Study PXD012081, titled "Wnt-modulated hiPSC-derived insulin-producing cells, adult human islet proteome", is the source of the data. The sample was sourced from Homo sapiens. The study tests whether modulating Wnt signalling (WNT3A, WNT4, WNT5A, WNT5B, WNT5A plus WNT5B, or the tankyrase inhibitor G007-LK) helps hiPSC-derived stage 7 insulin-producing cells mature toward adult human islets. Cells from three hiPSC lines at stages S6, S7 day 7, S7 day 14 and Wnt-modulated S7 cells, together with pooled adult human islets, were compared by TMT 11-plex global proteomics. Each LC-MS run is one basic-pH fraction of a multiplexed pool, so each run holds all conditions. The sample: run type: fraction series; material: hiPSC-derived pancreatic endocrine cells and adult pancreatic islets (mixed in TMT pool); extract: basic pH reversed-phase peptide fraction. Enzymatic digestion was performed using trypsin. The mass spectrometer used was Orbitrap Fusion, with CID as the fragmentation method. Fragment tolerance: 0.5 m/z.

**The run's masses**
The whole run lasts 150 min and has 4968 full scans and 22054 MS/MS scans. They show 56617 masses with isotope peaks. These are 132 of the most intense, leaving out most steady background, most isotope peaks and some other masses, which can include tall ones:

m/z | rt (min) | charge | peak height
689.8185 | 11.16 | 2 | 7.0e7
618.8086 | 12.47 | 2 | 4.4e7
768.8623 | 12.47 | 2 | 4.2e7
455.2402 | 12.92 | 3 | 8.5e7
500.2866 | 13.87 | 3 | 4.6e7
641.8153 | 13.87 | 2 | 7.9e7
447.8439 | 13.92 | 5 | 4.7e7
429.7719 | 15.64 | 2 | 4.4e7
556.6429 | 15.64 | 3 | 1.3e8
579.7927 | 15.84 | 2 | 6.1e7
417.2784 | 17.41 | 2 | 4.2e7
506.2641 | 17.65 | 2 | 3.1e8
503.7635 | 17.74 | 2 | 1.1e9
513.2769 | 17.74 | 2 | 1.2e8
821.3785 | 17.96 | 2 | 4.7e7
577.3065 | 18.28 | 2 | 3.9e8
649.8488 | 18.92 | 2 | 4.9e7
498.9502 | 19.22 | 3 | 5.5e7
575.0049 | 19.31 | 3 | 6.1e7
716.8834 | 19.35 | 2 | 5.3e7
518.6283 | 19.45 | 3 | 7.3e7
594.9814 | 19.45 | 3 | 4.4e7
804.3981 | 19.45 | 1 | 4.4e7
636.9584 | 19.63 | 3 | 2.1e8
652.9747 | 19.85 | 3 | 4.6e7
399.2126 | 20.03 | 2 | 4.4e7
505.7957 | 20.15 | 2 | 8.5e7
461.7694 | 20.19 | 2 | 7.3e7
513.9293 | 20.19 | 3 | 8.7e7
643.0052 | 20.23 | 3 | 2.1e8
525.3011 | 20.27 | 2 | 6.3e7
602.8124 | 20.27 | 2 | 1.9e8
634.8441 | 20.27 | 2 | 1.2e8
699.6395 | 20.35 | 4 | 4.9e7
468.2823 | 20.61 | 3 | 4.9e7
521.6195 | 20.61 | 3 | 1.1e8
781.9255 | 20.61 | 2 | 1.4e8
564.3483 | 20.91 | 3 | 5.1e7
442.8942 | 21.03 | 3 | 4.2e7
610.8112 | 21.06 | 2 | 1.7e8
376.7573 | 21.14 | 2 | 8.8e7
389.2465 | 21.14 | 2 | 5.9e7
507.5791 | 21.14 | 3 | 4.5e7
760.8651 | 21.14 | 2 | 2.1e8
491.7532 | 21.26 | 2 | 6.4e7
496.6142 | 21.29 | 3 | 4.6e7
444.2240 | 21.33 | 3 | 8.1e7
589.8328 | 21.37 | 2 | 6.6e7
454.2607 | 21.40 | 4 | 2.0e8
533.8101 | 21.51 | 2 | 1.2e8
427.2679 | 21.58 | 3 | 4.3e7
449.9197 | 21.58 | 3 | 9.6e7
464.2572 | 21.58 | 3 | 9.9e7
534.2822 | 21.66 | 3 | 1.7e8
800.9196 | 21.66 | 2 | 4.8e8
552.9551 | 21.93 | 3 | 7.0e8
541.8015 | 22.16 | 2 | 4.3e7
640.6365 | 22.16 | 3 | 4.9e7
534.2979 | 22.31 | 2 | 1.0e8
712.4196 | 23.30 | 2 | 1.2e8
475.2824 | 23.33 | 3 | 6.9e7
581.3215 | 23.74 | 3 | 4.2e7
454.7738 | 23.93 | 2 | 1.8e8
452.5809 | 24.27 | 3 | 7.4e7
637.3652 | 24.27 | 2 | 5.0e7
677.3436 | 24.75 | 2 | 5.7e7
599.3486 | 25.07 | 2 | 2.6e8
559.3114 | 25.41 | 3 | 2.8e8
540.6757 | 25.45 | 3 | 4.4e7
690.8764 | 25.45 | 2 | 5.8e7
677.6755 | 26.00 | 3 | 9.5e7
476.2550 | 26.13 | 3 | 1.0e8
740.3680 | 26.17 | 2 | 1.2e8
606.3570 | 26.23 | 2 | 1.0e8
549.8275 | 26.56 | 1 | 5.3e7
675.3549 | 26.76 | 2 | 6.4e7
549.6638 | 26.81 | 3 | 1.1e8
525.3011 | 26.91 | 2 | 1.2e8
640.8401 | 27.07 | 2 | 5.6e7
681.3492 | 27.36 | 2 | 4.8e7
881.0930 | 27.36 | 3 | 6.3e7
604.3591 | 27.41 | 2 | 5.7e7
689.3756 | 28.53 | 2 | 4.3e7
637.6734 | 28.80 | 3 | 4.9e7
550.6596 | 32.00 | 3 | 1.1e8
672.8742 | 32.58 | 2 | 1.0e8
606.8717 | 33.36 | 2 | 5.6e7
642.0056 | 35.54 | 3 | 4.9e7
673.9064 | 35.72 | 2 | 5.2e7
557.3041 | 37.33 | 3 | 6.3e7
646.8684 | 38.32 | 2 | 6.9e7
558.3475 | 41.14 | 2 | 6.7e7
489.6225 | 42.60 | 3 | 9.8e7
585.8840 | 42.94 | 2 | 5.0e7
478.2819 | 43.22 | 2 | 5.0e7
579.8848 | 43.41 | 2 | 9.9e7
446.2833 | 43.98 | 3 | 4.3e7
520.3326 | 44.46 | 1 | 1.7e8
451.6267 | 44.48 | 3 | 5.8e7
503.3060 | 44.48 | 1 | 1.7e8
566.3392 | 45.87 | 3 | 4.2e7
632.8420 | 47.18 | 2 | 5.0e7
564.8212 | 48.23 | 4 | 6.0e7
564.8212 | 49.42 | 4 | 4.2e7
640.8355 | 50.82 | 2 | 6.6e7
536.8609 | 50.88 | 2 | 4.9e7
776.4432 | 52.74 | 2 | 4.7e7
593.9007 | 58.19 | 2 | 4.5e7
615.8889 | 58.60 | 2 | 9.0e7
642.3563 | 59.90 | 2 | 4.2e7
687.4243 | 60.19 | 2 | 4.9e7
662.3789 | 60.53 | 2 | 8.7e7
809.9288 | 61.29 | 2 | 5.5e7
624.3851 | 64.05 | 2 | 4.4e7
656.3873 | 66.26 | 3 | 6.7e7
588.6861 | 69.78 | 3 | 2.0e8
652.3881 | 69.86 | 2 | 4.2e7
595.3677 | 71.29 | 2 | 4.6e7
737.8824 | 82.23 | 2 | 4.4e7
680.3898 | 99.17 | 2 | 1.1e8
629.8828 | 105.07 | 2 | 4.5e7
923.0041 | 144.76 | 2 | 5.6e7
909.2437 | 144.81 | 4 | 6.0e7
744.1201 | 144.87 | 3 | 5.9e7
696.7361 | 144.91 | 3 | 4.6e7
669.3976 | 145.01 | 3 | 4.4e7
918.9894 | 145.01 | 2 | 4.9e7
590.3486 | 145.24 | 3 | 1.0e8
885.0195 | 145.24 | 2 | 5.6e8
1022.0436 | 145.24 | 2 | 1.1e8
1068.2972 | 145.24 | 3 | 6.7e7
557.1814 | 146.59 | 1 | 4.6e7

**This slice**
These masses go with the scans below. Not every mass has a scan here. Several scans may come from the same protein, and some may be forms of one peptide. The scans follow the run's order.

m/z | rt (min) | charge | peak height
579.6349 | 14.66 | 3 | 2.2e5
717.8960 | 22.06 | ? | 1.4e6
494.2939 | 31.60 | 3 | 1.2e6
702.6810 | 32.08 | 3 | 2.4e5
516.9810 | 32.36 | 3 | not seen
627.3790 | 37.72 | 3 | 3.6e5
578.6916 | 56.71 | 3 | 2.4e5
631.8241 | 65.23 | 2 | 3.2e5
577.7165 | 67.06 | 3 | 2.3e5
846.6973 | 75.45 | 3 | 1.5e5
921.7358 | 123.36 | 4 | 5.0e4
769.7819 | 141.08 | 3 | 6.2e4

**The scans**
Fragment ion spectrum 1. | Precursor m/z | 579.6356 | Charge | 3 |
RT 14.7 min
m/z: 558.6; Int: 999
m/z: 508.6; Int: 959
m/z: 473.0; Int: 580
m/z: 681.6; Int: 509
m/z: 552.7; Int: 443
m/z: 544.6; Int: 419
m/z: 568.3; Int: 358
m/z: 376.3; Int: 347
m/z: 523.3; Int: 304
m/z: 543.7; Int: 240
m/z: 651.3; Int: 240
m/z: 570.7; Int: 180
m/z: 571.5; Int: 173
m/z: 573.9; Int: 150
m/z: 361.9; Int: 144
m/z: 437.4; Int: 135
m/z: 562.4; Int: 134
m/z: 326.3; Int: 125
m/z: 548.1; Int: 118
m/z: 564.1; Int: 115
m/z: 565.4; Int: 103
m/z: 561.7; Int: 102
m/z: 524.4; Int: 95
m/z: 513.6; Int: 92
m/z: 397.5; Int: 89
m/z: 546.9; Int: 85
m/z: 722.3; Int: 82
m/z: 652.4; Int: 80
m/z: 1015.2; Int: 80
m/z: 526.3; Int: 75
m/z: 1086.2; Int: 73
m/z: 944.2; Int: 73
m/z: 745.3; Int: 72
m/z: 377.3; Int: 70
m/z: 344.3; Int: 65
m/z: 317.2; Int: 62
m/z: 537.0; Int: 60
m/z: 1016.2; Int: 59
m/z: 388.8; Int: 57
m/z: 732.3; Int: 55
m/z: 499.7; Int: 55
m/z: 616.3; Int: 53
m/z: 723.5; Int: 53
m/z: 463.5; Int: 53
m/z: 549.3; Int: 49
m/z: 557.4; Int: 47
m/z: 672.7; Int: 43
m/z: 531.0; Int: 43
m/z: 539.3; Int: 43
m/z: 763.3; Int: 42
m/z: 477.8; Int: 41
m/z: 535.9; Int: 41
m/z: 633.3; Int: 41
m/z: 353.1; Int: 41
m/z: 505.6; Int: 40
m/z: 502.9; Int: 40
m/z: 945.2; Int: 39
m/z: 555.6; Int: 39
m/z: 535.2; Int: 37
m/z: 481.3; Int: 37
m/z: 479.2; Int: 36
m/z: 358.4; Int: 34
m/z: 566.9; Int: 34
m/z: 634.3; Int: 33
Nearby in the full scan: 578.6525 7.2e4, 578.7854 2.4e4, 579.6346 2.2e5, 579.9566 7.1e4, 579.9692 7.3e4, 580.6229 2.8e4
Potential peptides:
1. [TMT6plex]-QQEEEAAAQM[Oxidation]K[TMT6plex]: 99%
Peak labels:
mz,ion
326.3,y3²⁺
361.9,y4²⁺
376.3,y1
377.3,y1 M+1
397.5,y5²⁺
437.4,b5²⁺
473.0,b6²⁺
508.6,b7²⁺
523.3,y2
524.4,y2 M+1
543.7,b8²⁺
561.7,y8²⁺
573.9,precursor-H2O³⁺
651.3,y3
652.4,y3 M+1
681.6,b10²⁺
722.3,y4

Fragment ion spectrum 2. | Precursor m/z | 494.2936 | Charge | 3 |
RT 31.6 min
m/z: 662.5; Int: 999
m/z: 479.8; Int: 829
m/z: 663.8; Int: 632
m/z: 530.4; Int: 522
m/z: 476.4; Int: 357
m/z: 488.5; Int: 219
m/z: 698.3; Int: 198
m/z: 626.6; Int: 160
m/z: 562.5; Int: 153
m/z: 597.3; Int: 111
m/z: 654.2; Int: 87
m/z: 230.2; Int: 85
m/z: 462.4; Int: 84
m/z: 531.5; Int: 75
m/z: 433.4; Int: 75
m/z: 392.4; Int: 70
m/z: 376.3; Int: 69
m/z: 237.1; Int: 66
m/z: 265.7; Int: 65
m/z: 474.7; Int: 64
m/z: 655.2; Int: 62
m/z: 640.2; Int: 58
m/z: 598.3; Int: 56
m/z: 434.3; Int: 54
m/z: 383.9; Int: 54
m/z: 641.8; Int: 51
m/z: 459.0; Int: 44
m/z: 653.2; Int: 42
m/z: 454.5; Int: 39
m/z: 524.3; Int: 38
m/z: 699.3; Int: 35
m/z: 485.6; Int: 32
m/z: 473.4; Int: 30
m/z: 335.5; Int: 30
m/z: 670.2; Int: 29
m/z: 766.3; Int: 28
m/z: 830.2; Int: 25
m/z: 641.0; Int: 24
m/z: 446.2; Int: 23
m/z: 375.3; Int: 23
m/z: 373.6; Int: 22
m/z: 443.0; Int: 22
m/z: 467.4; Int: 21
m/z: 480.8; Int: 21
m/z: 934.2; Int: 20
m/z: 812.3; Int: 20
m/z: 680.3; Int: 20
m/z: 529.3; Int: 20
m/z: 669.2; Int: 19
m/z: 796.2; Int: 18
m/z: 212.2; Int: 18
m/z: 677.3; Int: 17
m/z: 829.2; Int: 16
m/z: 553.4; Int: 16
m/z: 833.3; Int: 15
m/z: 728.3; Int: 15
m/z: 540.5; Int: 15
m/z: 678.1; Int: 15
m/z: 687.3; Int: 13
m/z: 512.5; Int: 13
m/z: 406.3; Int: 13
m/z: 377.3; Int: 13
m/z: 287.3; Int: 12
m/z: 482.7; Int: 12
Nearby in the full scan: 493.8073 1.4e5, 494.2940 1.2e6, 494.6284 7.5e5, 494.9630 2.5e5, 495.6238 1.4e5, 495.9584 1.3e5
Potential peptides:
1. [TMT6plex]-GFYTPRPGK[TMT6plex]: 99%
Peak labels:
mz,ion
265.7,y3²⁺
376.3,y1
377.3,y1 M+1
392.4,y5²⁺
433.4,y2
443.0,y6²⁺
476.4,b6²⁺
488.5,precursor-H2O³⁺
524.3,y7²⁺
530.4,y3
531.5,y3 M+1
597.3,b3
598.3,b3 M+1
698.3,b4
699.3,b4 M+1

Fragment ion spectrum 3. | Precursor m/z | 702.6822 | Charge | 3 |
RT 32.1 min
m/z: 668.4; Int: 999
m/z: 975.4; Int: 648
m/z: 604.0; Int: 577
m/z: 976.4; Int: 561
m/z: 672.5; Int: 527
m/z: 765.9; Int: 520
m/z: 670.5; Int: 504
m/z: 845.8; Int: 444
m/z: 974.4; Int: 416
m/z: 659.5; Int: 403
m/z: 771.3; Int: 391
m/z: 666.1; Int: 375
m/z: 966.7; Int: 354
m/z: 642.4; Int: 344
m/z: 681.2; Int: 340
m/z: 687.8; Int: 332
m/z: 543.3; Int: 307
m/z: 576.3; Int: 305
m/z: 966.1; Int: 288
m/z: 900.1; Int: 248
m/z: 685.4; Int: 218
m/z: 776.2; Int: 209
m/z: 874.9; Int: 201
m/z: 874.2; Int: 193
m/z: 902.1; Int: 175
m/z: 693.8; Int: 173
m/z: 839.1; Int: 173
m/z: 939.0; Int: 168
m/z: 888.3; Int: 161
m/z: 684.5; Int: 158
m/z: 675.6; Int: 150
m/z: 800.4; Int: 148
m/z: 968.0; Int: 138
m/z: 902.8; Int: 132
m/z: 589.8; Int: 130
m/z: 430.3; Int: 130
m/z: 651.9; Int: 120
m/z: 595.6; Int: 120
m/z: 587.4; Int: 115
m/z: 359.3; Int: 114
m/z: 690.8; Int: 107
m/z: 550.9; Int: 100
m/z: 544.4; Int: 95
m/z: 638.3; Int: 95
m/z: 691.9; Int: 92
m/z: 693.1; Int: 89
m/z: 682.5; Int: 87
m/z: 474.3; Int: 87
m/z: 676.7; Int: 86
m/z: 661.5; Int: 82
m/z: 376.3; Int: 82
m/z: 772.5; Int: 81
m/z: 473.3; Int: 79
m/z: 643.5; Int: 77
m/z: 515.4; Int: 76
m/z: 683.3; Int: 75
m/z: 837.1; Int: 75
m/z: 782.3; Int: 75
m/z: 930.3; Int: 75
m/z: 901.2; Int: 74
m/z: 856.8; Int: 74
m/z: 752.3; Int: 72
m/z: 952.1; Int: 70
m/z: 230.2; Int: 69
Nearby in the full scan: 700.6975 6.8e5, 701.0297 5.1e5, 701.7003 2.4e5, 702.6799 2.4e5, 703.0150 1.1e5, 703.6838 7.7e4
Potential peptides:
1. [TMT6plex]-EALVEEC[Carbamidomethyl]NRAEC[Carbamidomethyl]LQR: 99%
Peak labels:
mz,ion
359.3,b1
430.3,b2
543.3,b3
544.4,b3 M+1
576.3,y4
604.0,y9²⁺
642.4,b4
643.5,b4 M+1
666.1,b9²⁺
668.4,y10²⁺
765.9,b11²⁺
771.3,b5
772.5,b5 M+1
776.2,y6
782.3,y12²⁺
839.1,y13²⁺
845.8,b12²⁺
874.9,y14²⁺
902.8,b13²⁺
966.7,b14²⁺

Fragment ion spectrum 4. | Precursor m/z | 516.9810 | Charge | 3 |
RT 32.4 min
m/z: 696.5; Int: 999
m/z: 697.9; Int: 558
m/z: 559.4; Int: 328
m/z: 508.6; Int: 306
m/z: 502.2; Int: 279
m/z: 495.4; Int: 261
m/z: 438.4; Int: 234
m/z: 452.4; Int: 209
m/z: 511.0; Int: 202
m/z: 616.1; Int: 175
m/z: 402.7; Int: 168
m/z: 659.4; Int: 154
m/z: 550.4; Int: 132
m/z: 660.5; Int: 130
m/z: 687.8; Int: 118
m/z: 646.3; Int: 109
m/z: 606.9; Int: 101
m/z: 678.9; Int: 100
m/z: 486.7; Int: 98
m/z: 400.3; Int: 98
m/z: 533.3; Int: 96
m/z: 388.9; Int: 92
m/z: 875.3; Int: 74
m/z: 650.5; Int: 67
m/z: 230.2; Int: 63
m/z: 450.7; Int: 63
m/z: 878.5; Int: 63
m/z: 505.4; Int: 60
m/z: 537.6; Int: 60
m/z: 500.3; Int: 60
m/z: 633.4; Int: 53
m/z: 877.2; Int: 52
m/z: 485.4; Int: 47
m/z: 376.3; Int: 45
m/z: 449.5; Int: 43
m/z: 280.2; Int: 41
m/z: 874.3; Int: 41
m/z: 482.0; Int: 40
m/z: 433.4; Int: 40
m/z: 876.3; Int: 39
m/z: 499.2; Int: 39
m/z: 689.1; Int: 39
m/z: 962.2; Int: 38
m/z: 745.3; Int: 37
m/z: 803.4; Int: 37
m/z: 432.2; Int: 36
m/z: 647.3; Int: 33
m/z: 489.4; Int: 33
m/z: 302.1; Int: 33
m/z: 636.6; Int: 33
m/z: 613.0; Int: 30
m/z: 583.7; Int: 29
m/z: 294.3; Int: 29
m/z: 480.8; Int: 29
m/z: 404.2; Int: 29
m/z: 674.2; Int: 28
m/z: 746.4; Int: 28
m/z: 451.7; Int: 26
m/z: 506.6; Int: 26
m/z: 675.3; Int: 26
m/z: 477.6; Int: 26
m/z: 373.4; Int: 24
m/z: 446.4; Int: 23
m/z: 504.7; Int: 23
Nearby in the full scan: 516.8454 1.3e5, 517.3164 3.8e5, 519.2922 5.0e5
Potential peptides:
1. [TMT6plex]-K[TMT6plex]GC[Carbamidomethyl]VITISGR: 99%
Peak labels:
mz,ion
373.4,y7²⁺
402.7,b3²⁺
432.2,y4
452.4,b4²⁺
482.0,y9²⁺
508.6,b5²⁺
511.0,precursor-H2O³⁺
533.3,y5
550.4,b6-H2O²⁺
559.4,a1 or b6²⁺
606.9,b7-H2O²⁺
616.1,b7²⁺
646.3,y6
647.3,y6 M+1
659.4,b8²⁺
678.9,b9-H2O²⁺
687.8,b9²⁺
745.3,y7

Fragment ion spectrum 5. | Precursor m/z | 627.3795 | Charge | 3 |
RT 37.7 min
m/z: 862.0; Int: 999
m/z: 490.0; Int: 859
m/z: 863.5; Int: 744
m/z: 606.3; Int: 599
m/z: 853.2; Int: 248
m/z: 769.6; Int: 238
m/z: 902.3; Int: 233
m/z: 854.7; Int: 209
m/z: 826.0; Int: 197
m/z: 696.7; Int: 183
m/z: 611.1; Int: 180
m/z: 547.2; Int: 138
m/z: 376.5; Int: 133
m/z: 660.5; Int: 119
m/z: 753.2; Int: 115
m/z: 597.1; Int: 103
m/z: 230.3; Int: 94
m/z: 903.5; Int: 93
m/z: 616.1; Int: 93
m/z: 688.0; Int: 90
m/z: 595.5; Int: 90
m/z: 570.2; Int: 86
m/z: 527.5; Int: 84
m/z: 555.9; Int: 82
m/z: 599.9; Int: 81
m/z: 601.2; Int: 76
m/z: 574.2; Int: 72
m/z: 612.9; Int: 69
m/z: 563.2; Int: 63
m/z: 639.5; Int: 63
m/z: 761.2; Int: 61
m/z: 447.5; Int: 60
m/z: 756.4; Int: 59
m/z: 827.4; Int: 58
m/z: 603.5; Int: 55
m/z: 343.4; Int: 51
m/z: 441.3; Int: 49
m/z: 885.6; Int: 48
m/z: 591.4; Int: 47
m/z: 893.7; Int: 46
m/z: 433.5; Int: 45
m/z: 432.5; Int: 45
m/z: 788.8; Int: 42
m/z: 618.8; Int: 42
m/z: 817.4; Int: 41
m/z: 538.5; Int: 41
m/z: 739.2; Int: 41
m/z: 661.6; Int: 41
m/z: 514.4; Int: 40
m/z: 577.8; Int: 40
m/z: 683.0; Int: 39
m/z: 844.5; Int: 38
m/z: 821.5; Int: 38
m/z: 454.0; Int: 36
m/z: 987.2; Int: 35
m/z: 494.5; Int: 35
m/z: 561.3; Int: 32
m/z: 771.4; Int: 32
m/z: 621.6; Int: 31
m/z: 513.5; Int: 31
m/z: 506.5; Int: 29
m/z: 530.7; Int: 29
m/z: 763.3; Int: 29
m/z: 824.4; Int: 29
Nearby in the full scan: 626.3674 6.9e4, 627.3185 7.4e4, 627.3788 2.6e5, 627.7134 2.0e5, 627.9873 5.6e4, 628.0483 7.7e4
Potential peptides:
1. [TMT6plex]-LYK[TMT6plex]DNQGNLK[TMT6plex]: 99%
Peak labels:
mz,ion
343.4,b1
376.5,y1
490.0,b4²⁺
506.5,b2
547.2,b5²⁺
603.5,y3
611.1,b6²⁺
639.5,b7²⁺
660.5,y4
661.6,y4 M+1
696.7,b8²⁺
753.2,b9²⁺
769.6,y9²⁺
863.5,b3
902.3,y6

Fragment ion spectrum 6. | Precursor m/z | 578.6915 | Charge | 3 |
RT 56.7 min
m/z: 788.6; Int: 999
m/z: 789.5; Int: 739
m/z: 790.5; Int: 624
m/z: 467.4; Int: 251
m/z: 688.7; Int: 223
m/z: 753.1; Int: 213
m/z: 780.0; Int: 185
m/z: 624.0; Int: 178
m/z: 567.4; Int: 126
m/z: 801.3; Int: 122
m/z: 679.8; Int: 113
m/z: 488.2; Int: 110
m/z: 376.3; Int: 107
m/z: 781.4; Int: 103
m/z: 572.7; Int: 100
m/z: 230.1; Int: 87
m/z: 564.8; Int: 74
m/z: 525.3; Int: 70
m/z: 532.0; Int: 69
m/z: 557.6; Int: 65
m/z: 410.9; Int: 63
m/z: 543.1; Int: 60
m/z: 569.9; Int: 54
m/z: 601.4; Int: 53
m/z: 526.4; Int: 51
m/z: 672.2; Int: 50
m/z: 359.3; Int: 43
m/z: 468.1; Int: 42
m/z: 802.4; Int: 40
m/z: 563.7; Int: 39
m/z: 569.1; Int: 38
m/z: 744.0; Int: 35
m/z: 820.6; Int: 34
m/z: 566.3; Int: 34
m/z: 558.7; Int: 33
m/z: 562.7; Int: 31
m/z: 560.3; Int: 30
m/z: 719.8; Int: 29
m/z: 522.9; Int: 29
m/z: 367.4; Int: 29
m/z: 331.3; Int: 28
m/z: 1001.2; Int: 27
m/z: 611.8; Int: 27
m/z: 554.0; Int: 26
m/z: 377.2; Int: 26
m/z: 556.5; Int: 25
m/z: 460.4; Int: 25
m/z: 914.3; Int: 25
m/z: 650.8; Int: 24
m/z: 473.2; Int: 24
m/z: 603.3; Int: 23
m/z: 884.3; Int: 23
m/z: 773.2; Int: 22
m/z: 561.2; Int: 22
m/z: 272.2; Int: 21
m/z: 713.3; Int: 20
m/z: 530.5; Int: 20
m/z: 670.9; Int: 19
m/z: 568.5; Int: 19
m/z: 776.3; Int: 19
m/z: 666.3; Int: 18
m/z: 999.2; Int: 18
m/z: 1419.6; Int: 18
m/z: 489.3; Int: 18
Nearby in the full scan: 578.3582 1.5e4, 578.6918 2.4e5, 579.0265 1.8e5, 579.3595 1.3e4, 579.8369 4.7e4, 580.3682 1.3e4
Potential peptides:
1. [TMT6plex]-EELAELSK[TMT6plex]K[TMT6plex]: 99%
Peak labels:
mz,ion
331.3,a1
367.4,y2²⁺
376.3,y1
377.2,y1 M+1
460.4,a2
467.4,y4²⁺
488.2,b2
489.3,b2 M+1
532.0,y5²⁺
567.4,y6²⁺
572.7,precursor-H2O³⁺
601.4,b3
624.0,y7²⁺
672.2,b4
679.8,b8²⁺ or y8-H2O²⁺
688.7,y8²⁺
801.3,b5
802.4,b5 M+1
820.6,y3

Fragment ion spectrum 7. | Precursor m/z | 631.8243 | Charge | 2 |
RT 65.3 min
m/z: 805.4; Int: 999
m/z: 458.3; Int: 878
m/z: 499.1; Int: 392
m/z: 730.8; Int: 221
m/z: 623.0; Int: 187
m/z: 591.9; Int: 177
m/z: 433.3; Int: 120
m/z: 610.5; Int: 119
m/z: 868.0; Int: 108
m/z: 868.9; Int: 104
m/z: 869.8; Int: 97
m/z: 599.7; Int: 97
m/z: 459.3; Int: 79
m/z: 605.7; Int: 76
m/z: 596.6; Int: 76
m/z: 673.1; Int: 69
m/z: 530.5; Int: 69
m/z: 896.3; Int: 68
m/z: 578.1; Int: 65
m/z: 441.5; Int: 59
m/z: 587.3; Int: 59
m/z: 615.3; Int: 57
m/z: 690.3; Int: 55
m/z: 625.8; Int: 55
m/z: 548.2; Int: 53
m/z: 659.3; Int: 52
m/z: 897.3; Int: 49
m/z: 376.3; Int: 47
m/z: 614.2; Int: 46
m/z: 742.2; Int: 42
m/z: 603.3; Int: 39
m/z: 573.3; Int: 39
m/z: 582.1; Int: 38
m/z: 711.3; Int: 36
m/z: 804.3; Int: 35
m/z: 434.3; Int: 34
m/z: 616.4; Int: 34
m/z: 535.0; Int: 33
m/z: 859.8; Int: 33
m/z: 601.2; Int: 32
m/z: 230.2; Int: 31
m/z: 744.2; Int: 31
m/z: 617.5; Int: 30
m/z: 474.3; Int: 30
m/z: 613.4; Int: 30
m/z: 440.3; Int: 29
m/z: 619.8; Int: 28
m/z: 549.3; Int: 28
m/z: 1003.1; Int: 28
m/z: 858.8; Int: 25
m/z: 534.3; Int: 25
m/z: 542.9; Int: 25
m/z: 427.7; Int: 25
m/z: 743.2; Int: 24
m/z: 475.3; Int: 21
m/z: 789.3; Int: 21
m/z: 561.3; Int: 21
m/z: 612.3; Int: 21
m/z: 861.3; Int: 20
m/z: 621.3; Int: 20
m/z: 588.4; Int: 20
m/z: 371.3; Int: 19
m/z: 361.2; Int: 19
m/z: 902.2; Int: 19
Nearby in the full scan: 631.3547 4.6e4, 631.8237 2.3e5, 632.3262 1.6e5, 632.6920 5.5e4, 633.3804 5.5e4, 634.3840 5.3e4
Potential peptides:
1. [TMT6plex]-MLSEDPWR: 99%
Peak labels:
mz,ion
458.3,y3
459.3,y3 M+1
474.3,b2
561.3,b3
573.3,y4
623.0,precursor-H2O²⁺
690.3,b4
789.3,y6
805.4,b5

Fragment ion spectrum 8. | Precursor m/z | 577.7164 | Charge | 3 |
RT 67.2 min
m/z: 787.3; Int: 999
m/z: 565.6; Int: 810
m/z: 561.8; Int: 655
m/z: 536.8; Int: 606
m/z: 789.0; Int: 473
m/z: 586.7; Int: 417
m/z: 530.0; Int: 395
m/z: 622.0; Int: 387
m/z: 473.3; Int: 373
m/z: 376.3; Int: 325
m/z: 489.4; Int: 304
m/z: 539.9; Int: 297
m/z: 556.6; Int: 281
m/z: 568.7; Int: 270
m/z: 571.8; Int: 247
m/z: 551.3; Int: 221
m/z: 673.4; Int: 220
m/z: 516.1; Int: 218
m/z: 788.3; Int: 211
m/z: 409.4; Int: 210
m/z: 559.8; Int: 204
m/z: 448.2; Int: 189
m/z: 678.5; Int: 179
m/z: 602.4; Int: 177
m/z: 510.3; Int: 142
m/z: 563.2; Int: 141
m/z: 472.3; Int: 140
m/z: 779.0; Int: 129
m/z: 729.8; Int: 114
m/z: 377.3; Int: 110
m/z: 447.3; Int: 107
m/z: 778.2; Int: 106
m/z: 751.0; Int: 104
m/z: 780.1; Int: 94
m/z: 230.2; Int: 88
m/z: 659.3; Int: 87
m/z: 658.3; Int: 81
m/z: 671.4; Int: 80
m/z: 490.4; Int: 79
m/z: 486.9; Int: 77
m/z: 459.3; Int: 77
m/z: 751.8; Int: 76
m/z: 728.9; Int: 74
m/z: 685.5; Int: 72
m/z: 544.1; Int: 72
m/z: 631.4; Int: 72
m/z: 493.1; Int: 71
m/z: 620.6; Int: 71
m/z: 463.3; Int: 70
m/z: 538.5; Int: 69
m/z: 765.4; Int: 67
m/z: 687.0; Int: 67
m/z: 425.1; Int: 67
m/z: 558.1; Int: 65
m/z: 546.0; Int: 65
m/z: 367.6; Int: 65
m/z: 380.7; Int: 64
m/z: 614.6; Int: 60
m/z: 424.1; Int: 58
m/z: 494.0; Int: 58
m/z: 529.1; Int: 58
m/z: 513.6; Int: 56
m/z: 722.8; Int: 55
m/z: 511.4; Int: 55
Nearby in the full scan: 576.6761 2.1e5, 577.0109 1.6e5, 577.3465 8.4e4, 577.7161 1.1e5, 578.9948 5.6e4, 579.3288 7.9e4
Potential peptides:
1. [TMT6plex]-TK[TMT6plex]EQLAILK[TMT6plex]: 99%
Peak labels:
mz,ion
376.3,y1
377.3,y1 M+1
409.4,b3²⁺
472.3,y2-NH3
473.3,b4²⁺
489.4,y2
490.4,y2 M+1
530.0,b5²⁺
565.6,b6²⁺
571.8,precursor-H2O³⁺
602.4,y3
622.0,b7²⁺
671.4,b2-NH3
673.4,y4
678.5,b8²⁺

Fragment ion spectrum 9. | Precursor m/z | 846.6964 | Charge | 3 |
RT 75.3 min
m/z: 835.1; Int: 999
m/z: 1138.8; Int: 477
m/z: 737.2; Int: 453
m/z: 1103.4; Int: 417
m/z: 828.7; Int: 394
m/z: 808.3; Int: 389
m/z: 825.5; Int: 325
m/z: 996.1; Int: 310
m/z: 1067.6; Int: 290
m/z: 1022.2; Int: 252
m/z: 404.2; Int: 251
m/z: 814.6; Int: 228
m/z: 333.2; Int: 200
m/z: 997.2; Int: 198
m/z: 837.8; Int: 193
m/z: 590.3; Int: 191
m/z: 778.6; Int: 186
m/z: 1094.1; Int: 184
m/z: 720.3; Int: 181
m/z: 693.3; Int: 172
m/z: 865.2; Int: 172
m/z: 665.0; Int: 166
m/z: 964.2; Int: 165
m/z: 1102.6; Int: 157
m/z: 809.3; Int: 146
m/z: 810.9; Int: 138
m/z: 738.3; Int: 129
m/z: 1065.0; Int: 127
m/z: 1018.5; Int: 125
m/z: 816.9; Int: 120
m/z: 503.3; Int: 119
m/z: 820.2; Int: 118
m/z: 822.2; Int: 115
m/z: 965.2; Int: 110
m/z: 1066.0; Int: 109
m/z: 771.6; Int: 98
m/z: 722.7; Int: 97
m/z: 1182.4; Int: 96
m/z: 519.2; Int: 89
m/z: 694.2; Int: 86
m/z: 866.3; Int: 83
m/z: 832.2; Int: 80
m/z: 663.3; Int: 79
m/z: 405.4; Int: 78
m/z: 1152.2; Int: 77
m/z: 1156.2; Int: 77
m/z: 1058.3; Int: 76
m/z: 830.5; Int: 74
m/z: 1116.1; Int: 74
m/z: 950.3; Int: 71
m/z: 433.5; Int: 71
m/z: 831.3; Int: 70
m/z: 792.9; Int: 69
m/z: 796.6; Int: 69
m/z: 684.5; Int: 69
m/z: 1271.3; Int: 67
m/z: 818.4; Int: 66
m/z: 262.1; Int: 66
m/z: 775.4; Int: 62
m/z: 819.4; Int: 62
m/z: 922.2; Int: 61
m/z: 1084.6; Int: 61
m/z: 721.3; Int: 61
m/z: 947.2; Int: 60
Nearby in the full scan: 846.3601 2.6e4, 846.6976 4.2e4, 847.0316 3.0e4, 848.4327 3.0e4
Potential peptides:
1. [TMT6plex]-SMAAFAGMC[Carbamidomethyl]DGGSTEDGC[Carbamidomethyl]VAASR selected as M+1: 99%
Peak labels:
mz,ion
262.1,y2
333.2,y3
404.2,y4
405.4,y4 M+1
503.3,y5
519.2,b3
590.3,b4
663.3,y6
665.0,b11²⁺
693.3,b12²⁺
720.3,y7
721.3,y7 M+1
737.2,b5
738.3,b5 M+1
771.6,y15²⁺
808.3,b6
809.3,b6 M+1
835.1,y8
865.2,y17²⁺ or b7
947.2,y9-NH3
964.2,y9
965.2,y9 M+1
996.1,b8
997.2,b8 M+1
1058.3,b19-H2O²⁺
1067.6,b19²⁺
1094.1,b20-H2O²⁺
1103.4,b20²⁺
1138.8,b21²⁺
1152.2,y11
1156.2,b9
1182.4,b22²⁺
1271.3,b10

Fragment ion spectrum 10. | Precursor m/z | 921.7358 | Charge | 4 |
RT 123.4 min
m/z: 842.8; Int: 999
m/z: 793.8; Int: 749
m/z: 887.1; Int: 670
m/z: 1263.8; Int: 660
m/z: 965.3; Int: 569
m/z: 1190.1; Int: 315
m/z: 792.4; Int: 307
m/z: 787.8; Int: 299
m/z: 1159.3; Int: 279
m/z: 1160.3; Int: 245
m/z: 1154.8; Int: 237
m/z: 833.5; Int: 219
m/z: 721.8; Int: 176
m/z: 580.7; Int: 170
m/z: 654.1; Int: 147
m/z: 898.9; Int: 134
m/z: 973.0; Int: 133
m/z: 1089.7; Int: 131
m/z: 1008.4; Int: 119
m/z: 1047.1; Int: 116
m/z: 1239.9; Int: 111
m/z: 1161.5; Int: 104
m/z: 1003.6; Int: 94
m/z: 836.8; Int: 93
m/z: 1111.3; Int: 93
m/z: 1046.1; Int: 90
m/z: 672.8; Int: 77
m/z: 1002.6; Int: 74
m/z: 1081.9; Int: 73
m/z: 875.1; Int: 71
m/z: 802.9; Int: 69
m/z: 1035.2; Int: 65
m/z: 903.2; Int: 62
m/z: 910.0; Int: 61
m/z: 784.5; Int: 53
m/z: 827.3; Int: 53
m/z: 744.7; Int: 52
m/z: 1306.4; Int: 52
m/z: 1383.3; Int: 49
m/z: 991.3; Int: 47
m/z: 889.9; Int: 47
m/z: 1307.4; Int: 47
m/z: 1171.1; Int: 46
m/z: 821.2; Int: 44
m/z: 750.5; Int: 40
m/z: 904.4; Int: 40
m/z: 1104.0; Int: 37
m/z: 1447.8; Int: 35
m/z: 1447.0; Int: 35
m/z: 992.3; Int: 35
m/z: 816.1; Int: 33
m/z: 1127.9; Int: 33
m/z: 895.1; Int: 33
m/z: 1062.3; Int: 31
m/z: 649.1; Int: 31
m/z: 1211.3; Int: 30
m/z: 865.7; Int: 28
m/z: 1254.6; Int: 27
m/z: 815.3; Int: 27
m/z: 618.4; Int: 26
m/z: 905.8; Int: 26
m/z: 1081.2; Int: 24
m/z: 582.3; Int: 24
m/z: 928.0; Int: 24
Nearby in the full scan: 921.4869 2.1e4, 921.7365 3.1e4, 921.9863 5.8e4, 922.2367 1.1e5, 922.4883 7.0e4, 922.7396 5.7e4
Potential peptides:
1. [TMT6plex]-EK[TMT6plex]PLIQHPIDSQVAM[Oxidation]SEFPAAQPLYDER: 99%
Peak labels:
mz,ion
582.3,y4
654.1,y11²⁺
721.8,b15³⁺
792.4,y6
793.8,b17³⁺
842.8,b18³⁺
965.3,b22³⁺
973.0,b13²⁺
1008.4,b14²⁺
1089.7,b25³⁺
1190.1,b17²⁺
1447.0,b22²⁺

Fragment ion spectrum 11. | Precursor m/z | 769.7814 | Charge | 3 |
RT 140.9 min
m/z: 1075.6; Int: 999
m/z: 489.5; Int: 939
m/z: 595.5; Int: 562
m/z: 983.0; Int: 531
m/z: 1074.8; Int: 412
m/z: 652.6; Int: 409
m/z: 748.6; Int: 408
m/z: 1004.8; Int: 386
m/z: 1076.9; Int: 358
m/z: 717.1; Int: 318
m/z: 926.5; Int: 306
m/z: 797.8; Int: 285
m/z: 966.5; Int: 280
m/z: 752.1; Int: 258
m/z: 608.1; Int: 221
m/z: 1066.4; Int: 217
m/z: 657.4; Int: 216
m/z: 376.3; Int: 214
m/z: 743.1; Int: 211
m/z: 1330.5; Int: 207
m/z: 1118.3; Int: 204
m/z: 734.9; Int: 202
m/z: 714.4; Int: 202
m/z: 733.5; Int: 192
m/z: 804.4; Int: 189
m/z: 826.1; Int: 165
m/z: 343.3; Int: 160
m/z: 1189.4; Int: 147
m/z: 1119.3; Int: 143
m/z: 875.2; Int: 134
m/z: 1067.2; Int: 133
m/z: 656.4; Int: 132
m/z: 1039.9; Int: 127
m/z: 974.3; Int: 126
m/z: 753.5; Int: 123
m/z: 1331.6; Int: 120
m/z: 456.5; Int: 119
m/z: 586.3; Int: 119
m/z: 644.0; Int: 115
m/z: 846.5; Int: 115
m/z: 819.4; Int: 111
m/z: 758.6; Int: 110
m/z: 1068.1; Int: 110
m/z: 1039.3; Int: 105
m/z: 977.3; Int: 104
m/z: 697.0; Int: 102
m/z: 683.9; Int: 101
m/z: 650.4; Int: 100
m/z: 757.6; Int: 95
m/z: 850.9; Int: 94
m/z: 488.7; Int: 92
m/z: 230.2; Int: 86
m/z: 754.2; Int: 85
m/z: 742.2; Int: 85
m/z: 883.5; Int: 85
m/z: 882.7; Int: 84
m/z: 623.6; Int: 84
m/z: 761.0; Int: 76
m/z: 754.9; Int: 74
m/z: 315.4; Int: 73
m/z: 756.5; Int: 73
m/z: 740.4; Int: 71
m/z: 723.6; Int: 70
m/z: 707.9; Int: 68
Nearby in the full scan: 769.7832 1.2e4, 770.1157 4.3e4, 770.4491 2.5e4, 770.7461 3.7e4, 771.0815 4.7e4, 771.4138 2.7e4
Potential peptides:
1. [TMT6plex]-ILSNFAENPDMLK[TMT6plex]K[TMT6plex]: 99%
Peak labels:
mz,ion
315.4,a1
343.3,b1
376.3,y1
456.5,b2
489.5,y4²⁺
595.5,y6²⁺
652.6,y7²⁺
657.4,b4
707.9,y8-H2O²⁺
717.1,y8²⁺
733.5,y2
804.4,b5
826.1,y10²⁺
846.5,y3
883.5,y11²⁺
926.5,y12²⁺
966.5,b13²⁺
983.0,y13²⁺
1004.8,b7
1075.6,y5-NH3
1330.5,b10
1331.6,b10 M+1

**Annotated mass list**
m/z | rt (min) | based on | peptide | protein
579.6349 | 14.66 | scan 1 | [TMT6plex]-QQEEEAAAQM[Oxidation]K[TMT6plex] | UPF2
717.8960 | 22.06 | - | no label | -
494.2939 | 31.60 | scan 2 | [TMT6plex]-GFYTPRPGK[TMT6plex] | UBR5
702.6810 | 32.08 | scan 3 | [TMT6plex]-EALVEEC[Carbamidomethyl]NRAEC[Carbamidomethyl]LQR | HNF1B
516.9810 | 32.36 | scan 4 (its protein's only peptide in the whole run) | [TMT6plex]-K[TMT6plex]GC[Carbamidomethyl]VITISGR | ACOT7 (rests on one peptide)
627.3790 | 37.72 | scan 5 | [TMT6plex]-LYK[TMT6plex]DNQGNLK[TMT6plex] | HTATSF1
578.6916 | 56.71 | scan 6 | [TMT6plex]-EELAELSK[TMT6plex]K[TMT6plex] | TTC19
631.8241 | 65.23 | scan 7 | [TMT6plex]-MLSEDPWR | HNF1B
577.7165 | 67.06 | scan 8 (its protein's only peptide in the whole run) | [TMT6plex]-TK[TMT6plex]EQLAILK[TMT6plex] | HOMEZ (rests on one peptide)
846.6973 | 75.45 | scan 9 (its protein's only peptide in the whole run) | [TMT6plex]-SMAAFAGMC[Carbamidomethyl]DGGSTEDGC[Carbamidomethyl]VAASR selected as M+1 | RERE (rests on one peptide)
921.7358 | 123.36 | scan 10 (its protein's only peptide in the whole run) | [TMT6plex]-EK[TMT6plex]PLIQHPIDSQVAM[Oxidation]SEFPAAQPLYDER | DIAPH2 (rests on one peptide)
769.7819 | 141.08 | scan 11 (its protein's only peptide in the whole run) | [TMT6plex]-ILSNFAENPDMLK[TMT6plex]K[TMT6plex] | ARMCX2 (rests on one peptide)

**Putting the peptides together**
- Scans 3 and 7: 2 peptides of Hepatocyte nuclear factor 1-beta (HNF1B, P35680). These scans cover residues 113-120 and 262-276 of its 557 residues.